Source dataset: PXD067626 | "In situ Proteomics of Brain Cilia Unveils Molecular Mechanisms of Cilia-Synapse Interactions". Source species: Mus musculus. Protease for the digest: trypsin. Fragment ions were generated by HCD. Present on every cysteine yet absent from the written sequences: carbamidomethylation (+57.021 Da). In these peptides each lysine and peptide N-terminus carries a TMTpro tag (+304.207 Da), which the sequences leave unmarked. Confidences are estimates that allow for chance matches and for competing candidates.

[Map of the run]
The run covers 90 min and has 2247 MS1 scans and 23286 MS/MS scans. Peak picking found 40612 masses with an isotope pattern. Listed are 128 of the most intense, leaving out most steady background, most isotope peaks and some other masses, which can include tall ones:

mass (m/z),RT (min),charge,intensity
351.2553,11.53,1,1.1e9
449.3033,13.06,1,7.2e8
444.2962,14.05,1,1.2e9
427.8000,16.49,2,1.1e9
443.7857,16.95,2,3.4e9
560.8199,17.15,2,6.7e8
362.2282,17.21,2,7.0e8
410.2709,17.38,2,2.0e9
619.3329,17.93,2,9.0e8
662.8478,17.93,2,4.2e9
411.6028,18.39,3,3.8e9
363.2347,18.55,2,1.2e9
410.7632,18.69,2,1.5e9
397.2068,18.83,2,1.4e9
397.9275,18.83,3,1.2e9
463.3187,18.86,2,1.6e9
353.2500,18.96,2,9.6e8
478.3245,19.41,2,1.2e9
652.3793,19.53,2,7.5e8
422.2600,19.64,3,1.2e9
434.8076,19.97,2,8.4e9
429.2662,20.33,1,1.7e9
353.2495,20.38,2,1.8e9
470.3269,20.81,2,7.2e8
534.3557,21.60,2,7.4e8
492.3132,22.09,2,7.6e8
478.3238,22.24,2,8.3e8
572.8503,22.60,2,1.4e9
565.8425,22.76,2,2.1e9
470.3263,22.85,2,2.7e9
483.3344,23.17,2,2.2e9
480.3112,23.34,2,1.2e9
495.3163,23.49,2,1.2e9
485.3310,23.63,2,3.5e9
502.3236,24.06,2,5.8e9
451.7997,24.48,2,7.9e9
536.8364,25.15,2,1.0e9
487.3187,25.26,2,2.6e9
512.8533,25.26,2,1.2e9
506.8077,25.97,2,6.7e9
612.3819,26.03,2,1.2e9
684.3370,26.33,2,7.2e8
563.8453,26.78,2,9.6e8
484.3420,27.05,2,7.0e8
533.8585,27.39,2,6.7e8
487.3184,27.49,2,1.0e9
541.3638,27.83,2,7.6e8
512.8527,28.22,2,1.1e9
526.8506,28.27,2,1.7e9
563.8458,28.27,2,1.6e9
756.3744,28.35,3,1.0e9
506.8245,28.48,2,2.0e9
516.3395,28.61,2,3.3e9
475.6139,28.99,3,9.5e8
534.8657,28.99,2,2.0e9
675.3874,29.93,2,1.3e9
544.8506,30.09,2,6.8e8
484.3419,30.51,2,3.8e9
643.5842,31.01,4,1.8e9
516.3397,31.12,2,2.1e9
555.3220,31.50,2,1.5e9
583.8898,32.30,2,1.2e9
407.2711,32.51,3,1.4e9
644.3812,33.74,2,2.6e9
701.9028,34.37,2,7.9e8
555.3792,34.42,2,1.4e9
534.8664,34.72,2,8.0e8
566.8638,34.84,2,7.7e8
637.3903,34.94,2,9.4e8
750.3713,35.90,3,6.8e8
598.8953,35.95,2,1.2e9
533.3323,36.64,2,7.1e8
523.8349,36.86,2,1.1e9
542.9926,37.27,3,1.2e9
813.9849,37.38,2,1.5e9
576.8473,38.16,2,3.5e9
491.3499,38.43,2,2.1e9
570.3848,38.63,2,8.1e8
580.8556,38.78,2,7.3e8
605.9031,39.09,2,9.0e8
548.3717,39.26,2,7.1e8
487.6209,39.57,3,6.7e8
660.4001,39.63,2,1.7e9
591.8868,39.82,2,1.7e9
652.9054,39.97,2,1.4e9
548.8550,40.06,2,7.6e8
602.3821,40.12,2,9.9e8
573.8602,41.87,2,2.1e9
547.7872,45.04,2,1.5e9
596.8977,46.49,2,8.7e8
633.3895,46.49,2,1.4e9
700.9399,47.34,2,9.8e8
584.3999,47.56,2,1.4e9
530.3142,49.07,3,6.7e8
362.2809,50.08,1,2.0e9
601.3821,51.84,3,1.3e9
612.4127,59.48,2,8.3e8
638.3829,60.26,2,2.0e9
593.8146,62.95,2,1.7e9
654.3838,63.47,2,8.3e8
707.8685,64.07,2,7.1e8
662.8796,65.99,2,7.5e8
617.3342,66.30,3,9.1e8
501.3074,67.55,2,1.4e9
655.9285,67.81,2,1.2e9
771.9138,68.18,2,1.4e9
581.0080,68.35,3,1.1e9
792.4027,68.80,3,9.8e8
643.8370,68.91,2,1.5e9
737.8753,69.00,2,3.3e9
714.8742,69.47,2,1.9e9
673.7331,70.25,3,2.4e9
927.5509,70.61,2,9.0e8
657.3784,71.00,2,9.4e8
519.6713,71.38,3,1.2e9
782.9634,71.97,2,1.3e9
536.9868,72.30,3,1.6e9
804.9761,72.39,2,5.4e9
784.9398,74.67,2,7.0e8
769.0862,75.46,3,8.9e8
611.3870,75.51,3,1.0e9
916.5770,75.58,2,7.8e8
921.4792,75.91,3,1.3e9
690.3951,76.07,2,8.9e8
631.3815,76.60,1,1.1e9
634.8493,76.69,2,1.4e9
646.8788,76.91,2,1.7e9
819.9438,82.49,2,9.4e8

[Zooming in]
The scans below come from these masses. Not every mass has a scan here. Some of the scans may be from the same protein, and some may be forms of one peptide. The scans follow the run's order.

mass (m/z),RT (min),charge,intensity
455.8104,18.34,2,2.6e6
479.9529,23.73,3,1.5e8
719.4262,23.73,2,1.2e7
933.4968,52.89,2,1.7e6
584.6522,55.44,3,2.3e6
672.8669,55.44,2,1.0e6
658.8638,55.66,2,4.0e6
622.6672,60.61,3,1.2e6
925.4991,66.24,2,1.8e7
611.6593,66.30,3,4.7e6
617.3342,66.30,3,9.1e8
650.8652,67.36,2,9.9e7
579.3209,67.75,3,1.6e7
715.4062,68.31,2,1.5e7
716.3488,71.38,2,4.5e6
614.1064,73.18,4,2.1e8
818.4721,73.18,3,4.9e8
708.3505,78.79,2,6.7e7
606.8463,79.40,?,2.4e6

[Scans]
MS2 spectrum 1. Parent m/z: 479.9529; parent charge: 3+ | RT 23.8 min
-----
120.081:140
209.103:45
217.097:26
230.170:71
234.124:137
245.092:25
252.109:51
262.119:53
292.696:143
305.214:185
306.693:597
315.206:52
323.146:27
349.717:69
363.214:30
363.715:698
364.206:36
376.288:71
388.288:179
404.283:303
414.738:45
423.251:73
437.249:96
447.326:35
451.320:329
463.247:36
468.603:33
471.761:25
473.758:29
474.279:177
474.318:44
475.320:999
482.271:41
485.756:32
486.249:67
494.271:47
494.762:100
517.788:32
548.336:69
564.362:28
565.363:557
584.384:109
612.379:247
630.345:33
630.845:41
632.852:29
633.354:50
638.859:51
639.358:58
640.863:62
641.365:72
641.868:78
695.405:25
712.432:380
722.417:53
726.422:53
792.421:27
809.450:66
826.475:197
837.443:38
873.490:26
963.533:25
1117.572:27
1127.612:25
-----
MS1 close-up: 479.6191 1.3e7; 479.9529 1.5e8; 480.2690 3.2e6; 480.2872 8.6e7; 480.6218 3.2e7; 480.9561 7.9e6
Interpreted peaks: 451.320 (y1); 565.363 (y2); 712.432 (y3); 826.475 (y4); 963.533 (y5); 482.271 (y5^2); 517.788 (y6^2); 404.283 (b1); 475.320 (b2); 612.379 (b3); 306.693 (b3^2); 726.422 (b4); 363.715 (b4^2); 873.490 (b5); 437.249 (b5^2); 494.271 (b6^2); 548.336 (y2-17); 695.405 (y3-17); 809.450 (y4-17); 473.758 (y5-17^2); 485.756 (b6-17^2); 376.288 (a1); 447.326 (a2); 584.384 (a3); 474.279 (precursor-17^3); 209.103 (int. AH); 234.124 (int. NF-28); 252.109 (int. HN); 262.119 (int. NF); 323.146 (int. AHN); 120.081 (immonium F); 305.214 (intact tag)
Top hit: VAHNFNK
ID confidence: almost certain
From: Pyruvate carboxylase, mitochondrial (Pc, Q05920)

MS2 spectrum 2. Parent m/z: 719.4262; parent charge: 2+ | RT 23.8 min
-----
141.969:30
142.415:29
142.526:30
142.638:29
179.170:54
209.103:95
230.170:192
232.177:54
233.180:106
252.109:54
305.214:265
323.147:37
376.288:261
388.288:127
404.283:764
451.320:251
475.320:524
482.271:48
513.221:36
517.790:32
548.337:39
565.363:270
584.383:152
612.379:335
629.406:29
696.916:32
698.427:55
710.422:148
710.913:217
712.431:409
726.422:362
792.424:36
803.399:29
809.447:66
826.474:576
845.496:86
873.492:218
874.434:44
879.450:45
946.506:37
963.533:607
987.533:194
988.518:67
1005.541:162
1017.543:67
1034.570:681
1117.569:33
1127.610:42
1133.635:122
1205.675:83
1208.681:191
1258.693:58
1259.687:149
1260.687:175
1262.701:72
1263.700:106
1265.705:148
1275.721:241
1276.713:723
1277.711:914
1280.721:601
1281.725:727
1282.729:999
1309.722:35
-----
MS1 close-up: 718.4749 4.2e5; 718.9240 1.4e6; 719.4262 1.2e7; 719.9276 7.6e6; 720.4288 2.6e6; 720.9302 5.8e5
The same neutral mass as scan 1, in a different charge state and at about the same time. Shared peaks include that scan's b5, y1, y2, y3, y4, y5, y5^2 and y6^2.
Interpreted peaks: 451.320 (y1); 565.363 (y2); 712.431 (y3); 826.474 (y4); 963.533 (y5); 482.271 (y5^2); 1034.570 (y6); 517.790 (y6^2); 404.283 (b1); 475.320 (b2); 612.379 (b3); 726.422 (b4); 873.492 (b5); 987.533 (b6); 548.337 (y2-17); 809.447 (y4-17); 946.506 (y5-17); 1017.543 (y6-17); 376.288 (a1); 584.383 (a3); 698.427 (a4); 845.496 (a5); 710.422 (precursor-18^2); 710.913 (precursor-17^2); 209.103 (int. AH); 252.109 (int. HN); 323.147 (int. AHN); 513.221 (int. HNFN); 305.214 (intact tag)
Top hit: VAHNFNK
ID confidence: almost certain
From: Pyruvate carboxylase, mitochondrial (Pc, Q05920)

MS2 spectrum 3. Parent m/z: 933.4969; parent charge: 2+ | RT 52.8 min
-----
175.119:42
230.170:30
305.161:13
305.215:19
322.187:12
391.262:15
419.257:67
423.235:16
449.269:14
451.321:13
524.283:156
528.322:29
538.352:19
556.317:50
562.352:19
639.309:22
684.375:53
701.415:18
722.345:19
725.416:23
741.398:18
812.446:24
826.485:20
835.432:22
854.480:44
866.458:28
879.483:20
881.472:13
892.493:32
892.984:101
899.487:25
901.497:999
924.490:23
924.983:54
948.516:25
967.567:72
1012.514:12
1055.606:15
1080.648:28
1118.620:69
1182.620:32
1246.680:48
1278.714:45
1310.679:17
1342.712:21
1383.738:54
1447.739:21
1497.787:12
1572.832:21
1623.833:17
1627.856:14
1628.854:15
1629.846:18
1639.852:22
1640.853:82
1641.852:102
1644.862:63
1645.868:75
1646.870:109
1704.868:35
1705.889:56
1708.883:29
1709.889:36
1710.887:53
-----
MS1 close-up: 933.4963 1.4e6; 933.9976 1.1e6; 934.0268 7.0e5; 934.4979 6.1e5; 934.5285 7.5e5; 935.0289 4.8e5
Interpreted peaks: 175.119 (y1); 322.187 (y2); 423.235 (y3); 524.283 (y4); 639.309 (y5); 1012.514 (y8); 1182.620 (y10); 1310.679 (y11); 1447.739 (y12); 419.257 (b1); 556.317 (b2); 684.375 (b3); 741.398 (b4); 854.480 (b5); 967.567 (b6); 1080.648 (b7); 1342.712 (b9); 305.161 (y2-17); 722.345 (y6-64); 835.432 (y7-64); 948.516 (y8-64); 1118.620 (y10-64); 1246.680 (y11-64); 1383.738 (y12-64); 1278.714 (b9-64); 391.262 (a1); 528.322 (a2); 826.485 (a5); 901.497 (precursor-64^2); 924.490 (precursor-18^2); 924.983 (precursor-17^2); 305.215 (intact tag)
Top hit: NHQGLLLM(ox)DTTFR
ID confidence: almost certain
From: Pyruvate carboxylase, mitochondrial (Pc, Q05920)
Likely also present: GSIYSSPGLYSK (2+, m/z 934.03): 449.269 (b2); 451.321 (y1); 538.352 (y2); 562.352 (b3); 701.415 (y3); 725.416 (b4); 812.446 (b5); 1055.606 (y7)

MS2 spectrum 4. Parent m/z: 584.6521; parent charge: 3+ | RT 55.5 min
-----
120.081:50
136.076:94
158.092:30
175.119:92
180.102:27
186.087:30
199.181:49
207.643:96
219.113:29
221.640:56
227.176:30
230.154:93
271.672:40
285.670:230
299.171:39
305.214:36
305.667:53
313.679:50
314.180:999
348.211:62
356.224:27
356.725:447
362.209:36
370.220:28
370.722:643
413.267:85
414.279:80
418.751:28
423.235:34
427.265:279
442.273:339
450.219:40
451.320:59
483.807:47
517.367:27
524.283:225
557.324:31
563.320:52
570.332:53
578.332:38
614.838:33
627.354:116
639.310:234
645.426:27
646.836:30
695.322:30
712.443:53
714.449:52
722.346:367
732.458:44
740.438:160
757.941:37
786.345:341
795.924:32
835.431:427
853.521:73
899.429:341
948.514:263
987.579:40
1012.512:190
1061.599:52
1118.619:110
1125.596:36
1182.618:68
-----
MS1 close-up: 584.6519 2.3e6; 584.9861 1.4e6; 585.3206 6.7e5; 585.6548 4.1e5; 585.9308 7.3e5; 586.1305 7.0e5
Against scan 3, this peptide measures about 114.04 Da lighter. The peaks in common include scan 3's y1, y3, y4, y5, y8 and y10. Moved by the same mass: that scan's b2 to 442.273 (b1 here), b3 to 570.332 (b2 here), b4 to 627.354 (b3 here), b5 to 740.438 (b4 here), b6 to 853.521 (b5 here).
Interpreted peaks: 175.119 (y1); 423.235 (y3); 524.283 (y4); 639.310 (y5); 786.345 (y6); 899.429 (y7); 450.219 (y7^2); 1012.512 (y8); 1125.596 (y9); 1182.618 (y10); 442.273 (b1); 221.640 (b1^2); 570.332 (b2); 285.670 (b2^2); 627.354 (b3); 314.180 (b3^2); 740.438 (b4); 370.722 (b4^2); 853.521 (b5); 427.265 (b5^2); 483.807 (b6^2); 557.324 (b7^2); 614.838 (b8^2); 158.092 (y1-17); 722.346 (y6-64); 835.431 (y7-64); 948.514 (y8-64); 1061.599 (y9-64); 1118.619 (y10-64); 646.836 (y11-18^2); 305.667 (b3-17^2); 362.209 (b4-17^2); 418.751 (b5-17^2); 414.279 (a1); 712.443 (a4); 563.320 (precursor-64^3); 186.087 (int. QG); 199.181 (int. LL-28); 227.176 (int. LL); 299.171 (int. QGL); 120.081 (immonium F); 305.214 (intact tag)
Top hit: HQGLLLM(ox)DTTFR
ID confidence: almost certain
From: Pyruvate carboxylase, mitochondrial (Pc, Q05920)

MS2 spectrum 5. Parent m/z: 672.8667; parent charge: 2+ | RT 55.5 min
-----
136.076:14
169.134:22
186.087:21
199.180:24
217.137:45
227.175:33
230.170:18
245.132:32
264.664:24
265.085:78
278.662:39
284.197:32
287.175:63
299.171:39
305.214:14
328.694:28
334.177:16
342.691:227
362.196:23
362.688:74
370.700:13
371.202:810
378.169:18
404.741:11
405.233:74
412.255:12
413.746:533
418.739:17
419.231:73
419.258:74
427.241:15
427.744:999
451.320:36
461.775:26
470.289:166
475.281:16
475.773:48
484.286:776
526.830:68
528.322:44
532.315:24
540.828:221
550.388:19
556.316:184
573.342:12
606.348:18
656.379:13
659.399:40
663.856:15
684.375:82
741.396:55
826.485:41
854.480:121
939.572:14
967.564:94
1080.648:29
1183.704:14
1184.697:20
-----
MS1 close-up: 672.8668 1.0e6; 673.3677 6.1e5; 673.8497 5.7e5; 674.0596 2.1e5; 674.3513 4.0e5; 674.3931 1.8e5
Compared with scan 3, the neutral mass is about 521.26 Da lighter. Shared peaks include scan 3's b1, b2, b3, b4, b5, b6 and b7.
Interpreted peaks: 265.085 (y2); 378.169 (y3); 419.258 (b1); 556.316 (b2); 684.375 (b3); 741.396 (b4); 371.202 (b4^2); 854.480 (b5); 427.744 (b5^2); 967.564 (b6); 484.286 (b6^2); 1080.648 (b7); 540.828 (b7^2); 606.348 (b8^2); 362.196 (b4-18^2); 362.688 (b4-17^2); 418.739 (b5-18^2); 419.231 (b5-17^2); 475.281 (b6-18^2); 475.773 (b6-17^2); 532.315 (b7-17^2); 528.322 (a2); 656.379 (a3); 826.485 (a5); 939.572 (a6); 663.856 (precursor-18^2); 186.087 (int. QG); 199.180 (int. LL-28); 217.137 (int. LM-28); 227.175 (int. LL); 245.132 (int. LM); 284.197 (int. GLL); 299.171 (int. QGL); 412.255 (int. QGLL); 305.214 (intact tag)
Top hit: NHQGLLLMD
ID confidence: almost certain
From: Pyruvate carboxylase, mitochondrial (Pc, Q05920)

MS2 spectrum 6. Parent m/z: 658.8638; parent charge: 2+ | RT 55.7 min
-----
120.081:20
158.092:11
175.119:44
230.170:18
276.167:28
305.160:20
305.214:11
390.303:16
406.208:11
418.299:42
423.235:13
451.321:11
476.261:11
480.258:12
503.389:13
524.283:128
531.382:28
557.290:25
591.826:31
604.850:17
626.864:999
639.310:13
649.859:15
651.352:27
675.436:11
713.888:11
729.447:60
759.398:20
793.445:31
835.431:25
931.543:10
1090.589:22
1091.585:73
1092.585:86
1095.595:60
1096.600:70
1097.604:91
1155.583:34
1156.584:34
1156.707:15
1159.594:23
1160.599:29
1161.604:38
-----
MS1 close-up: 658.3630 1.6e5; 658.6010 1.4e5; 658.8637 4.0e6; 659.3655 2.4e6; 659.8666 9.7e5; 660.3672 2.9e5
Compared with scan 4, the neutral mass is about 435.22 Da lighter. The peaks in common include scan 4's y1, y3, y4 and y5. Shifted by that mass: scan 4's b5 to 418.299 (b1 here).
Interpreted peaks: 175.119 (y1); 423.235 (y3); 524.283 (y4); 639.310 (y5); 418.299 (b1); 531.382 (b2); 793.445 (b4); 158.092 (y1-17); 305.160 (y2-17); 406.208 (y3-17); 835.431 (y7-64); 729.447 (b4-64); 931.543 (b6-64); 390.303 (a1); 503.389 (a2); 626.864 (precursor-64^2); 649.859 (precursor-18^2); 120.081 (immonium F); 305.214 (intact tag)
Top hit: LLM(ox)DTTFR
ID confidence: almost certain
From: Pyruvate carboxylase, mitochondrial (Pc, Q05920)

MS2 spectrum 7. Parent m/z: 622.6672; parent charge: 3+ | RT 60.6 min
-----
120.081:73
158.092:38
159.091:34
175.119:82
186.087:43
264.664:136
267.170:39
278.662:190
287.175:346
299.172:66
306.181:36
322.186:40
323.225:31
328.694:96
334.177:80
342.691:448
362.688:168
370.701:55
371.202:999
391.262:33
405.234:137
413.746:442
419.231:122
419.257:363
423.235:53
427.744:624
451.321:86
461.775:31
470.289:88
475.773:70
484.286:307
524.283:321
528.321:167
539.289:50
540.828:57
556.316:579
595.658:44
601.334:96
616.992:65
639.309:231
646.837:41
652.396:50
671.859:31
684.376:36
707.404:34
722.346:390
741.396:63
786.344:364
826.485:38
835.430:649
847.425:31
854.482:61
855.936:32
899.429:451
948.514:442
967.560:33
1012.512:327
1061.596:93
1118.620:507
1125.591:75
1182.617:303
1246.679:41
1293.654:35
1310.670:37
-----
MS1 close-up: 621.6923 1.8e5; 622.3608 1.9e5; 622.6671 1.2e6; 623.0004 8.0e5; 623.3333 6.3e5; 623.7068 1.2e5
Same neutral mass as scan 3, in a different charge state, but 8 min later. Recurring here: scan 3's y1, y2, y3, y4, y5, y8, y10 and y11.
Interpreted peaks: 175.119 (y1); 322.186 (y2); 423.235 (y3); 524.283 (y4); 639.309 (y5); 786.344 (y6); 899.429 (y7); 1012.512 (y8); 1125.591 (y9); 1182.617 (y10); 1310.670 (y11); 419.257 (b1); 556.316 (b2); 278.662 (b2^2); 684.376 (b3); 342.691 (b3^2); 741.396 (b4); 371.202 (b4^2); 854.482 (b5); 427.744 (b5^2); 967.560 (b6); 484.286 (b6^2); 540.828 (b7^2); 671.859 (b9^2); 158.092 (y1-17); 722.346 (y6-64); 835.430 (y7-64); 948.514 (y8-64); 1061.596 (y9-64); 1118.620 (y10-64); 1246.679 (y11-64); 1293.654 (y11-17); 646.837 (y11-18^2); 539.289 (b2-17); 334.177 (b3-17^2); 362.688 (b4-17^2); 419.231 (b5-17^2); 475.773 (b6-17^2); 391.262 (a1); 528.321 (a2); 826.485 (a5); 601.334 (precursor-64^3); 616.992 (precursor-17^3); 186.087 (int. QG); 299.172 (int. QGL); 120.081 (immonium F)
Top hit: NHQGLLLM(ox)DTTFR
ID confidence: almost certain
From: Pyruvate carboxylase, mitochondrial (Pc, Q05920)

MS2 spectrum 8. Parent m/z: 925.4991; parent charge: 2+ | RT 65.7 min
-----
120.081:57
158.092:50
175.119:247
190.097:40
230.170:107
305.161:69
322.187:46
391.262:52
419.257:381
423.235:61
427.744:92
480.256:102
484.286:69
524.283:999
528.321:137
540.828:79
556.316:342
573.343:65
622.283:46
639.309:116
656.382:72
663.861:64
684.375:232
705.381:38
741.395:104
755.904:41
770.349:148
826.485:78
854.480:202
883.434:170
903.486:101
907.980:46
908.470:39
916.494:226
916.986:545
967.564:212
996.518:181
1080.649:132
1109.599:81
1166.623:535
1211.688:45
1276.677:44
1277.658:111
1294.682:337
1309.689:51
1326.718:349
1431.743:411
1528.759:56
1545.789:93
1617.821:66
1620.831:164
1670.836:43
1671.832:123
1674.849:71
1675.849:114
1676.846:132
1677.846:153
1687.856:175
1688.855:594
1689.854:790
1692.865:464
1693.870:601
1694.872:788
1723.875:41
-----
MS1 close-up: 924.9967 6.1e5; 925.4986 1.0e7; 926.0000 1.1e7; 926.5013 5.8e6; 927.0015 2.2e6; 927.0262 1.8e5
Against scan 3, the neutral mass is about 16.00 Da lighter. Shared peaks include that scan's b5, b6, b7, y1, y2, y3, y4 and y5. Moved by the same mass: scan 3's b9 to 1326.718, y8 to 996.518, y10 to 1166.623, y11 to 1294.682, y12 to 1431.743.
Interpreted peaks: 175.119 (y1); 322.187 (y2); 423.235 (y3); 524.283 (y4); 639.309 (y5); 770.349 (y6); 883.434 (y7); 996.518 (y8); 1109.599 (y9); 1166.623 (y10); 1294.682 (y11); 1431.743 (y12); 419.257 (b1); 556.316 (b2); 684.375 (b3); 741.395 (b4); 854.480 (b5); 967.564 (b6); 484.286 (b6^2); 1080.649 (b7); 540.828 (b7^2); 1211.688 (b8); 1326.718 (b9); 663.861 (b9^2); 158.092 (y1-17); 305.161 (y2-17); 622.283 (y5-17); 1276.677 (y11-18); 1277.658 (y11-17); 1309.689 (b9-17); 705.381 (b10-18^2); 755.904 (b11-18^2); 391.262 (a1); 528.321 (a2); 656.382 (a3); 826.485 (a5); 916.494 (precursor-18^2); 916.986 (precursor-17^2); 120.081 (immonium F)
Top hit: NHQGLLLMDTTFR
ID confidence: almost certain
From: Pyruvate carboxylase, mitochondrial (Pc, Q05920)

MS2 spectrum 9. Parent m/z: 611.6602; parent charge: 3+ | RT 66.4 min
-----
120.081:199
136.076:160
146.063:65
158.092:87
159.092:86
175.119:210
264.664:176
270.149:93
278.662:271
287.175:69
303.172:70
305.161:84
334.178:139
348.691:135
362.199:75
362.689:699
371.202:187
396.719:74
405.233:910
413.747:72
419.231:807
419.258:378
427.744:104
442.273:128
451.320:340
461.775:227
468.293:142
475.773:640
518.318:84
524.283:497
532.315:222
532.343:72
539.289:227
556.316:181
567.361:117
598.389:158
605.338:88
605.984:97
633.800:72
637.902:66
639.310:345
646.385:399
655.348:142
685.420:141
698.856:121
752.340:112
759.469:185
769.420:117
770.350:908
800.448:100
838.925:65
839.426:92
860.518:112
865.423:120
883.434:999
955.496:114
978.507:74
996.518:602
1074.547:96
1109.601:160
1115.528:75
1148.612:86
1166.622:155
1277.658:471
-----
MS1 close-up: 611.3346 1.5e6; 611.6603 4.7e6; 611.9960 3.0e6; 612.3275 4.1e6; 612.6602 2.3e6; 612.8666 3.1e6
Relative to scan 8, the neutral mass is about 17.02 Da lighter. Shared peaks include scan 8's y1, y4, y5, y6, y7, y8, y9 and y10. Moved by the same mass, divided by the ion's charge: scan 8's b6^2 to 475.773, b7^2 to 532.315, b9^2 to 655.348, y11 to 1277.658.
Interpreted peaks: 175.119 (y1); 524.283 (y4); 639.310 (y5); 770.350 (y6); 883.434 (y7); 996.518 (y8); 1109.601 (y9); 1166.622 (y10); 1277.658 (y11); 419.258 (b1); 556.316 (b2); 278.662 (b2^2); 334.178 (b3^2); 362.689 (b4^2); 419.231 (b5^2); 475.773 (b6^2); 532.315 (b7^2); 655.348 (b9^2); 158.092 (y1-17); 305.161 (y2-17); 752.340 (y6-18); 865.423 (y7-18); 978.507 (y8-18); 1148.612 (y10-18); 698.856 (y12-18^2); 539.289 (b2-17); 270.149 (b2-17^2); 605.984 (precursor-17^3); 120.081 (immonium F)
Top hit: NHQ(-nh3)GLLLMDTTFR
ID confidence: highly likely
From: Pyruvate carboxylase, mitochondrial (Pc, Q05920)

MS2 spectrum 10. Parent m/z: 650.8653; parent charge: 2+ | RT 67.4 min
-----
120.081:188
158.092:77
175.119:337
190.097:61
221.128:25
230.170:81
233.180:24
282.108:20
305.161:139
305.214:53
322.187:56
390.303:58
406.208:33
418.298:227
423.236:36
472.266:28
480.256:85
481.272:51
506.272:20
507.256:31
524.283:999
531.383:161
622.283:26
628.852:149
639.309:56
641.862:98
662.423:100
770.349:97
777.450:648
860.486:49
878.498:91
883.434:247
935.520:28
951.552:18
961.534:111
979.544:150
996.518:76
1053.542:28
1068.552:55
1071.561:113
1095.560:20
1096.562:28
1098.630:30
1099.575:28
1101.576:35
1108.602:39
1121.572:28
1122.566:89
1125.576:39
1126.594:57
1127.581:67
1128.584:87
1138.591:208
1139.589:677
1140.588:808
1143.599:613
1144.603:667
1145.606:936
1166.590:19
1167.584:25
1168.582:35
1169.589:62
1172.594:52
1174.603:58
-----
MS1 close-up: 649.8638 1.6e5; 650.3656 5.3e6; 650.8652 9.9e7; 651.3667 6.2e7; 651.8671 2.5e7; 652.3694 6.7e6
Against scan 6, this peptide measures about 16.00 Da lighter. The peaks in common include that scan's b1, b2, y1, y3, y4 and y5. Moved by the same mass: that scan's b4 to 777.450.
Interpreted peaks: 175.119 (y1); 322.187 (y2); 423.236 (y3); 524.283 (y4); 639.309 (y5); 770.349 (y6); 883.434 (y7); 418.298 (b1); 531.383 (b2); 662.423 (b3); 777.450 (b4); 878.498 (b5); 979.544 (b6); 158.092 (y1-17); 305.161 (y2-17); 406.208 (y3-17); 506.272 (y4-18); 507.256 (y4-17); 622.283 (y5-17); 860.486 (b5-18); 961.534 (b6-18); 1108.602 (b7-18); 390.303 (a1); 951.552 (a6); 641.862 (precursor-18^2); 120.081 (immonium F); 305.214 (intact tag)
Top hit: LLMDTTFR
ID confidence: almost certain
From: Pyruvate carboxylase, mitochondrial (Pc, Q05920)

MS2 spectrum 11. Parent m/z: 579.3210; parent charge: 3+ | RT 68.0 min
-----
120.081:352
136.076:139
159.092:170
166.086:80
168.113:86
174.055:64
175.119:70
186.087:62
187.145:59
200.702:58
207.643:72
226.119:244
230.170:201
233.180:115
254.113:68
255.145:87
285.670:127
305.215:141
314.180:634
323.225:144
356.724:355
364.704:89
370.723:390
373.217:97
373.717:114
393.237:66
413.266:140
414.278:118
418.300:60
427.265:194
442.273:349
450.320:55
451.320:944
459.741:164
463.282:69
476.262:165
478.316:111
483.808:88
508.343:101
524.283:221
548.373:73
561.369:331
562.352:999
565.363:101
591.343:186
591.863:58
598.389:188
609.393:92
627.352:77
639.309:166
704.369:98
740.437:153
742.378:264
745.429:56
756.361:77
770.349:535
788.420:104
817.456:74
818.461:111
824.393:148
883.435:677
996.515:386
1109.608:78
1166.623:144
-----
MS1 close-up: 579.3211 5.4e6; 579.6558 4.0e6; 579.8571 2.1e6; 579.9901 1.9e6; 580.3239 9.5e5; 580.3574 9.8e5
Compared with scan 4, the neutral mass is about 15.99 Da lighter. The peaks in common include that scan's b3^2, b4, b4^2, b5^2, b6^2, y1, y4 and y5. Shifted by that mass: scan 4's y6 to 770.349, y7 to 883.435, y8 to 996.515, y9 to 1109.608, y10 to 1166.623.
Interpreted peaks: 175.119 (y1); 524.283 (y4); 639.309 (y5); 770.349 (y6); 883.435 (y7); 996.515 (y8); 1109.608 (y9); 1166.623 (y10); 442.273 (b1); 285.670 (b2^2); 627.352 (b3); 314.180 (b3^2); 740.437 (b4); 370.723 (b4^2); 427.265 (b5^2); 483.808 (b6^2); 414.278 (a1); 120.081 (immonium F); 305.215 (intact tag)
Top hit: HQGLLLMDTTFR
ID confidence: almost certain
From: Pyruvate carboxylase, mitochondrial (Pc, Q05920)

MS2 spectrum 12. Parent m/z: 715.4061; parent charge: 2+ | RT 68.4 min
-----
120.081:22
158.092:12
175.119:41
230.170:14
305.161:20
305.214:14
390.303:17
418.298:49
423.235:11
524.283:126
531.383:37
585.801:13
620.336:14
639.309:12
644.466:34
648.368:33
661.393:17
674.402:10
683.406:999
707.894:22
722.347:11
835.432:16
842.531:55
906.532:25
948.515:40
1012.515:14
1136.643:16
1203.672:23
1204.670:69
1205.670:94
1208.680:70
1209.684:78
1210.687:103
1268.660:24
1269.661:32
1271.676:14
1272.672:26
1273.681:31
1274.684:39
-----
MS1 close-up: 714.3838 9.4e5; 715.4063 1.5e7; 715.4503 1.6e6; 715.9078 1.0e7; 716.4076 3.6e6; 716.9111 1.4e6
Compared with scan 6, the neutral mass is about 113.08 Da heavier. The peaks in common include that scan's b1, b2, y1, y3, y4 and y5. Shifted by that mass: that scan's b4 to 906.532 (b5 here).
Interpreted peaks: 175.119 (y1); 423.235 (y3); 524.283 (y4); 639.309 (y5); 1012.515 (y8); 418.298 (b1); 531.383 (b2); 644.466 (b3); 906.532 (b5); 158.092 (y1-17); 305.161 (y2-17); 722.347 (y6-64); 835.432 (y7-64); 948.515 (y8-64); 842.531 (b5-64); 390.303 (a1); 683.406 (precursor-64^2); 120.081 (immonium F); 305.214 (intact tag)
Top hit: LLLM(ox)DTTFR
ID confidence: almost certain
From: Pyruvate carboxylase, mitochondrial (Pc, Q05920)

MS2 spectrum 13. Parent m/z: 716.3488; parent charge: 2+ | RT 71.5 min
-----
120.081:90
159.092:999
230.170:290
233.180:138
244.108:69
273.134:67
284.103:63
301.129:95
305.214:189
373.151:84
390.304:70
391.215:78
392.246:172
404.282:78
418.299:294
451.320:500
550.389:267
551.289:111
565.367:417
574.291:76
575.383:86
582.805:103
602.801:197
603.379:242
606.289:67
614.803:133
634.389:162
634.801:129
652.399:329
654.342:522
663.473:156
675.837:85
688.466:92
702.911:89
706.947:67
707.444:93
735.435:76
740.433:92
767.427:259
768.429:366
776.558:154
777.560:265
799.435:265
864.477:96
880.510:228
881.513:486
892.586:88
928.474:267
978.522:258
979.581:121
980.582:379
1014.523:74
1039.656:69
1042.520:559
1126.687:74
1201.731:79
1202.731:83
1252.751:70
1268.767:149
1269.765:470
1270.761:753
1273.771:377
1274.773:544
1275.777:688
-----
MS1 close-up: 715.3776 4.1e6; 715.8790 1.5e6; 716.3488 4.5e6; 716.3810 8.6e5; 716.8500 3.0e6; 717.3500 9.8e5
Interpreted peaks: 418.299 (b1); 565.367 (b2); 652.399 (b3); 799.435 (b4); 928.474 (b5); 1042.520 (b6); 634.389 (b3-18); 735.435 (b4-64); 864.477 (b5-64); 978.522 (b6-64); 390.304 (a1); 1014.523 (a6); 301.129 (int. WGG); 120.081 (immonium F); 159.092 (immonium W); 305.214 (intact tag)
Top hit: LFSM(ox)ENWGGA
ID confidence: almost certain
From: Pyruvate carboxylase, mitochondrial (Pc, Q05920)

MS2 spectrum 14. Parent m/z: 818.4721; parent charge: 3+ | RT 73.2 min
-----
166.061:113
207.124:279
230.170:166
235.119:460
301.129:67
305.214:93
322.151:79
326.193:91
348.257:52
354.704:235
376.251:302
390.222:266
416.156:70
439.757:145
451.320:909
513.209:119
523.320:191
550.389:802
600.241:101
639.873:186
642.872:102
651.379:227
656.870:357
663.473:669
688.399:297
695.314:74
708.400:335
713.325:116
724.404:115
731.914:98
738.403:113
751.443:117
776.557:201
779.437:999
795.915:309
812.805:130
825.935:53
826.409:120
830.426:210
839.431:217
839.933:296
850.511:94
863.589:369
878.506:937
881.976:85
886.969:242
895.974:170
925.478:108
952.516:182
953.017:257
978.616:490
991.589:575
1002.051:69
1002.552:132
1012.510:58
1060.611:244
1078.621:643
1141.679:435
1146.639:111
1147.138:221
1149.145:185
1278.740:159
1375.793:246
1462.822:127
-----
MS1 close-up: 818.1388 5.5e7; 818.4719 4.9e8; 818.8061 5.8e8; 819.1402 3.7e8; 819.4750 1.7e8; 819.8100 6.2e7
Interpreted peaks: 451.320 (y1); 550.389 (y2); 663.473 (y3); 776.557 (y4); 863.589 (y5); 978.616 (y6); 1141.679 (y7); 1278.740 (y8); 639.873 (y8^2); 1375.793 (y9); 688.399 (y9^2); 1462.822 (y10); 731.914 (y10^2); 376.251 (b1); 523.320 (b2); 651.379 (b3); 708.400 (b4); 779.437 (b5); 878.506 (b6); 991.589 (b7); 1078.621 (b8); 656.870 (b10^2); 738.403 (b11^2); 795.915 (b12^2); 839.431 (b13^2); 895.974 (b14^2); 952.516 (b15^2); 1002.051 (b16^2); 1060.611 (b8-18); 830.426 (b13-18^2); 886.969 (b14-18^2); 348.257 (a1); 751.443 (a5); 850.511 (a6); 812.805 (precursor-17^3); 207.124 (int. PH-28); 235.119 (int. PH); 301.129 (int. HY); 322.151 (int. SPH); 416.156 (int. HYD); 513.209 (int. PHYD); 600.241 (int. PHYDS); 713.325 (int. PHYDSL); 305.214 (intact tag); 839.933 (b13^2 M+1); 953.017 (b15^2 M+1); 1002.552 (b16^2 M+1)
Top hit: AFQGAVISPHYDSLLVK
ID confidence: almost certain
From: Pyruvate carboxylase, mitochondrial (Pc, Q05920)

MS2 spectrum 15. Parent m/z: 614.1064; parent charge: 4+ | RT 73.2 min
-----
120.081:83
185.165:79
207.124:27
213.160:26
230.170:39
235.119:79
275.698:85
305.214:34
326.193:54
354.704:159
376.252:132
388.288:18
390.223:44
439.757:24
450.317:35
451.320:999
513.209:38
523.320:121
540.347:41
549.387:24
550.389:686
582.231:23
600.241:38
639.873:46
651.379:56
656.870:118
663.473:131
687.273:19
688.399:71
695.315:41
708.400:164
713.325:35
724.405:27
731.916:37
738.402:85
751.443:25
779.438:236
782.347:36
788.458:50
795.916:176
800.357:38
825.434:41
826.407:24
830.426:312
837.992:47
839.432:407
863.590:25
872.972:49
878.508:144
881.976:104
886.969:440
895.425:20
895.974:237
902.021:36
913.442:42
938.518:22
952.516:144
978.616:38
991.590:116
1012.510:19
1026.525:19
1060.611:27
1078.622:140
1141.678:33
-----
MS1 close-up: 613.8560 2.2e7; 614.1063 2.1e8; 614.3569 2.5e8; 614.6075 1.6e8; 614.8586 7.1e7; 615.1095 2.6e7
Same neutral mass as scan 14, at another charge and at about the same time. Recurring here: scan 14's y2, y3, y5, y6, y7, y8^2, y9^2 and y10^2.
Interpreted peaks: 451.320 (y1); 550.389 (y2); 275.698 (y2^2); 663.473 (y3); 863.590 (y5); 978.616 (y6); 1141.678 (y7); 639.873 (y8^2); 688.399 (y9^2); 731.916 (y10^2); 788.458 (y11^2); 837.992 (y12^2); 902.021 (y14^2); 376.252 (b1); 523.320 (b2); 651.379 (b3); 708.400 (b4); 779.438 (b5); 878.508 (b6); 991.590 (b7); 1078.622 (b8); 656.870 (b10^2); 738.402 (b11^2); 795.916 (b12^2); 839.432 (b13^2); 895.974 (b14^2); 952.516 (b15^2); 1060.611 (b8-18); 830.426 (b13-18^2); 886.969 (b14-18^2); 751.443 (a5); 185.165 (int. VI-28); 207.124 (int. PH-28); 213.160 (int. VI); 235.119 (int. PH); 513.209 (int. PHYD); 600.241 (int. PHYDS); 713.325 (int. PHYDSL); 120.081 (immonium F); 305.214 (intact tag)
Top hit: AFQGAVISPHYDSLLVK
ID confidence: almost certain
From: Pyruvate carboxylase, mitochondrial (Pc, Q05920)

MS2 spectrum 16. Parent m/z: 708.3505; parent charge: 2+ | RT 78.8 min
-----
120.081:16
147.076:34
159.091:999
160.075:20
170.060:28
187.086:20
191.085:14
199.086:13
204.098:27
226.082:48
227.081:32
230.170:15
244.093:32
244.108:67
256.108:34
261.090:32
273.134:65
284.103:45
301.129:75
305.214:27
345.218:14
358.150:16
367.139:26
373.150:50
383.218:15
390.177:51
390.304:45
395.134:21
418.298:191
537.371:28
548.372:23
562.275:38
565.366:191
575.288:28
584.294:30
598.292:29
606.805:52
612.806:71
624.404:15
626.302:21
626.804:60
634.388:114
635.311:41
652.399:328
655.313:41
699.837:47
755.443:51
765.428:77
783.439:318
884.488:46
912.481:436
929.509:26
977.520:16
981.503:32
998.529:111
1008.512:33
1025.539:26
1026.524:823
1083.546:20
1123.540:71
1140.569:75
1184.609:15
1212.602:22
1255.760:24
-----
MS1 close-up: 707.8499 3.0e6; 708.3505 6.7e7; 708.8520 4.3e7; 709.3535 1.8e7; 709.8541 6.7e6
Against scan 13, the neutral mass is about 16.00 Da lighter. Shared peaks include that scan's b1, b2 and b3. Shifted by that mass: scan 13's b4 to 783.439, b5 to 912.481, b6 to 1026.524.
Interpreted peaks: 147.076 (y2); 204.098 (y3); 390.177 (y4); 418.298 (b1); 565.366 (b2); 652.399 (b3); 783.439 (b4); 912.481 (b5); 1026.524 (b6); 1212.602 (b7); 634.388 (b3-18); 765.428 (b4-18); 1008.512 (b6-18); 390.304 (a1); 537.371 (a2); 624.404 (a3); 755.443 (a4); 884.488 (a5); 998.529 (a6); 1184.609 (a7); 699.837 (precursor-17^2); 226.082 (int. EN-18); 244.093 (int. EN); 244.108 (int. WG); 261.090 (int. ME); 273.134 (int. NW-28); 301.129 (int. NW); 358.150 (int. NWG); 120.081 (immonium F); 159.091 (immonium W); 305.214 (intact tag)
Top hit: LFSMENWGGA
ID confidence: almost certain
From: Pyruvate carboxylase, mitochondrial (Pc, Q05920)

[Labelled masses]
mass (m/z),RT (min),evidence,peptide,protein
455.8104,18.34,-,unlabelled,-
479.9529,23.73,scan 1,VAHNFNK,Pc
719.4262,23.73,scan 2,VAHNFNK,Pc
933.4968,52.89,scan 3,NHQGLLLM(ox)DTTFR,Pc
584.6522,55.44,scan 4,HQGLLLM(ox)DTTFR,Pc
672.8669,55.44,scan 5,NHQGLLLMD,Pc
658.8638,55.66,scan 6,LLM(ox)DTTFR,Pc
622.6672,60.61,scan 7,NHQGLLLM(ox)DTTFR,Pc
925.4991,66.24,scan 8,NHQGLLLMDTTFR,Pc
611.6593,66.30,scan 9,NHQ(-nh3)GLLLMDTTFR,Pc
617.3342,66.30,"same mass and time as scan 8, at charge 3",NHQGLLLMDTTFR,Pc
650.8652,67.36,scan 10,LLMDTTFR,Pc
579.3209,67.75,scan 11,HQGLLLMDTTFR,Pc
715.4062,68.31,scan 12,LLLM(ox)DTTFR,Pc
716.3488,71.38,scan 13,LFSM(ox)ENWGGA,Pc
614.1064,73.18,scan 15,AFQGAVISPHYDSLLVK,Pc
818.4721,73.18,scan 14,AFQGAVISPHYDSLLVK,Pc
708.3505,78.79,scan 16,LFSMENWGGA,Pc
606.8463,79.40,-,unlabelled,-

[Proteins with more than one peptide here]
- Scans 1, 2, 3, 4, 5, 6, 7, 8, 9, 10, 11, 12, 13, 14, 15 and 16: 8 peptides of Pyruvate carboxylase, mitochondrial (Pc, Q05920). These scans cover residues 412-428, 559-571 and 594-610 of its 1178 residues.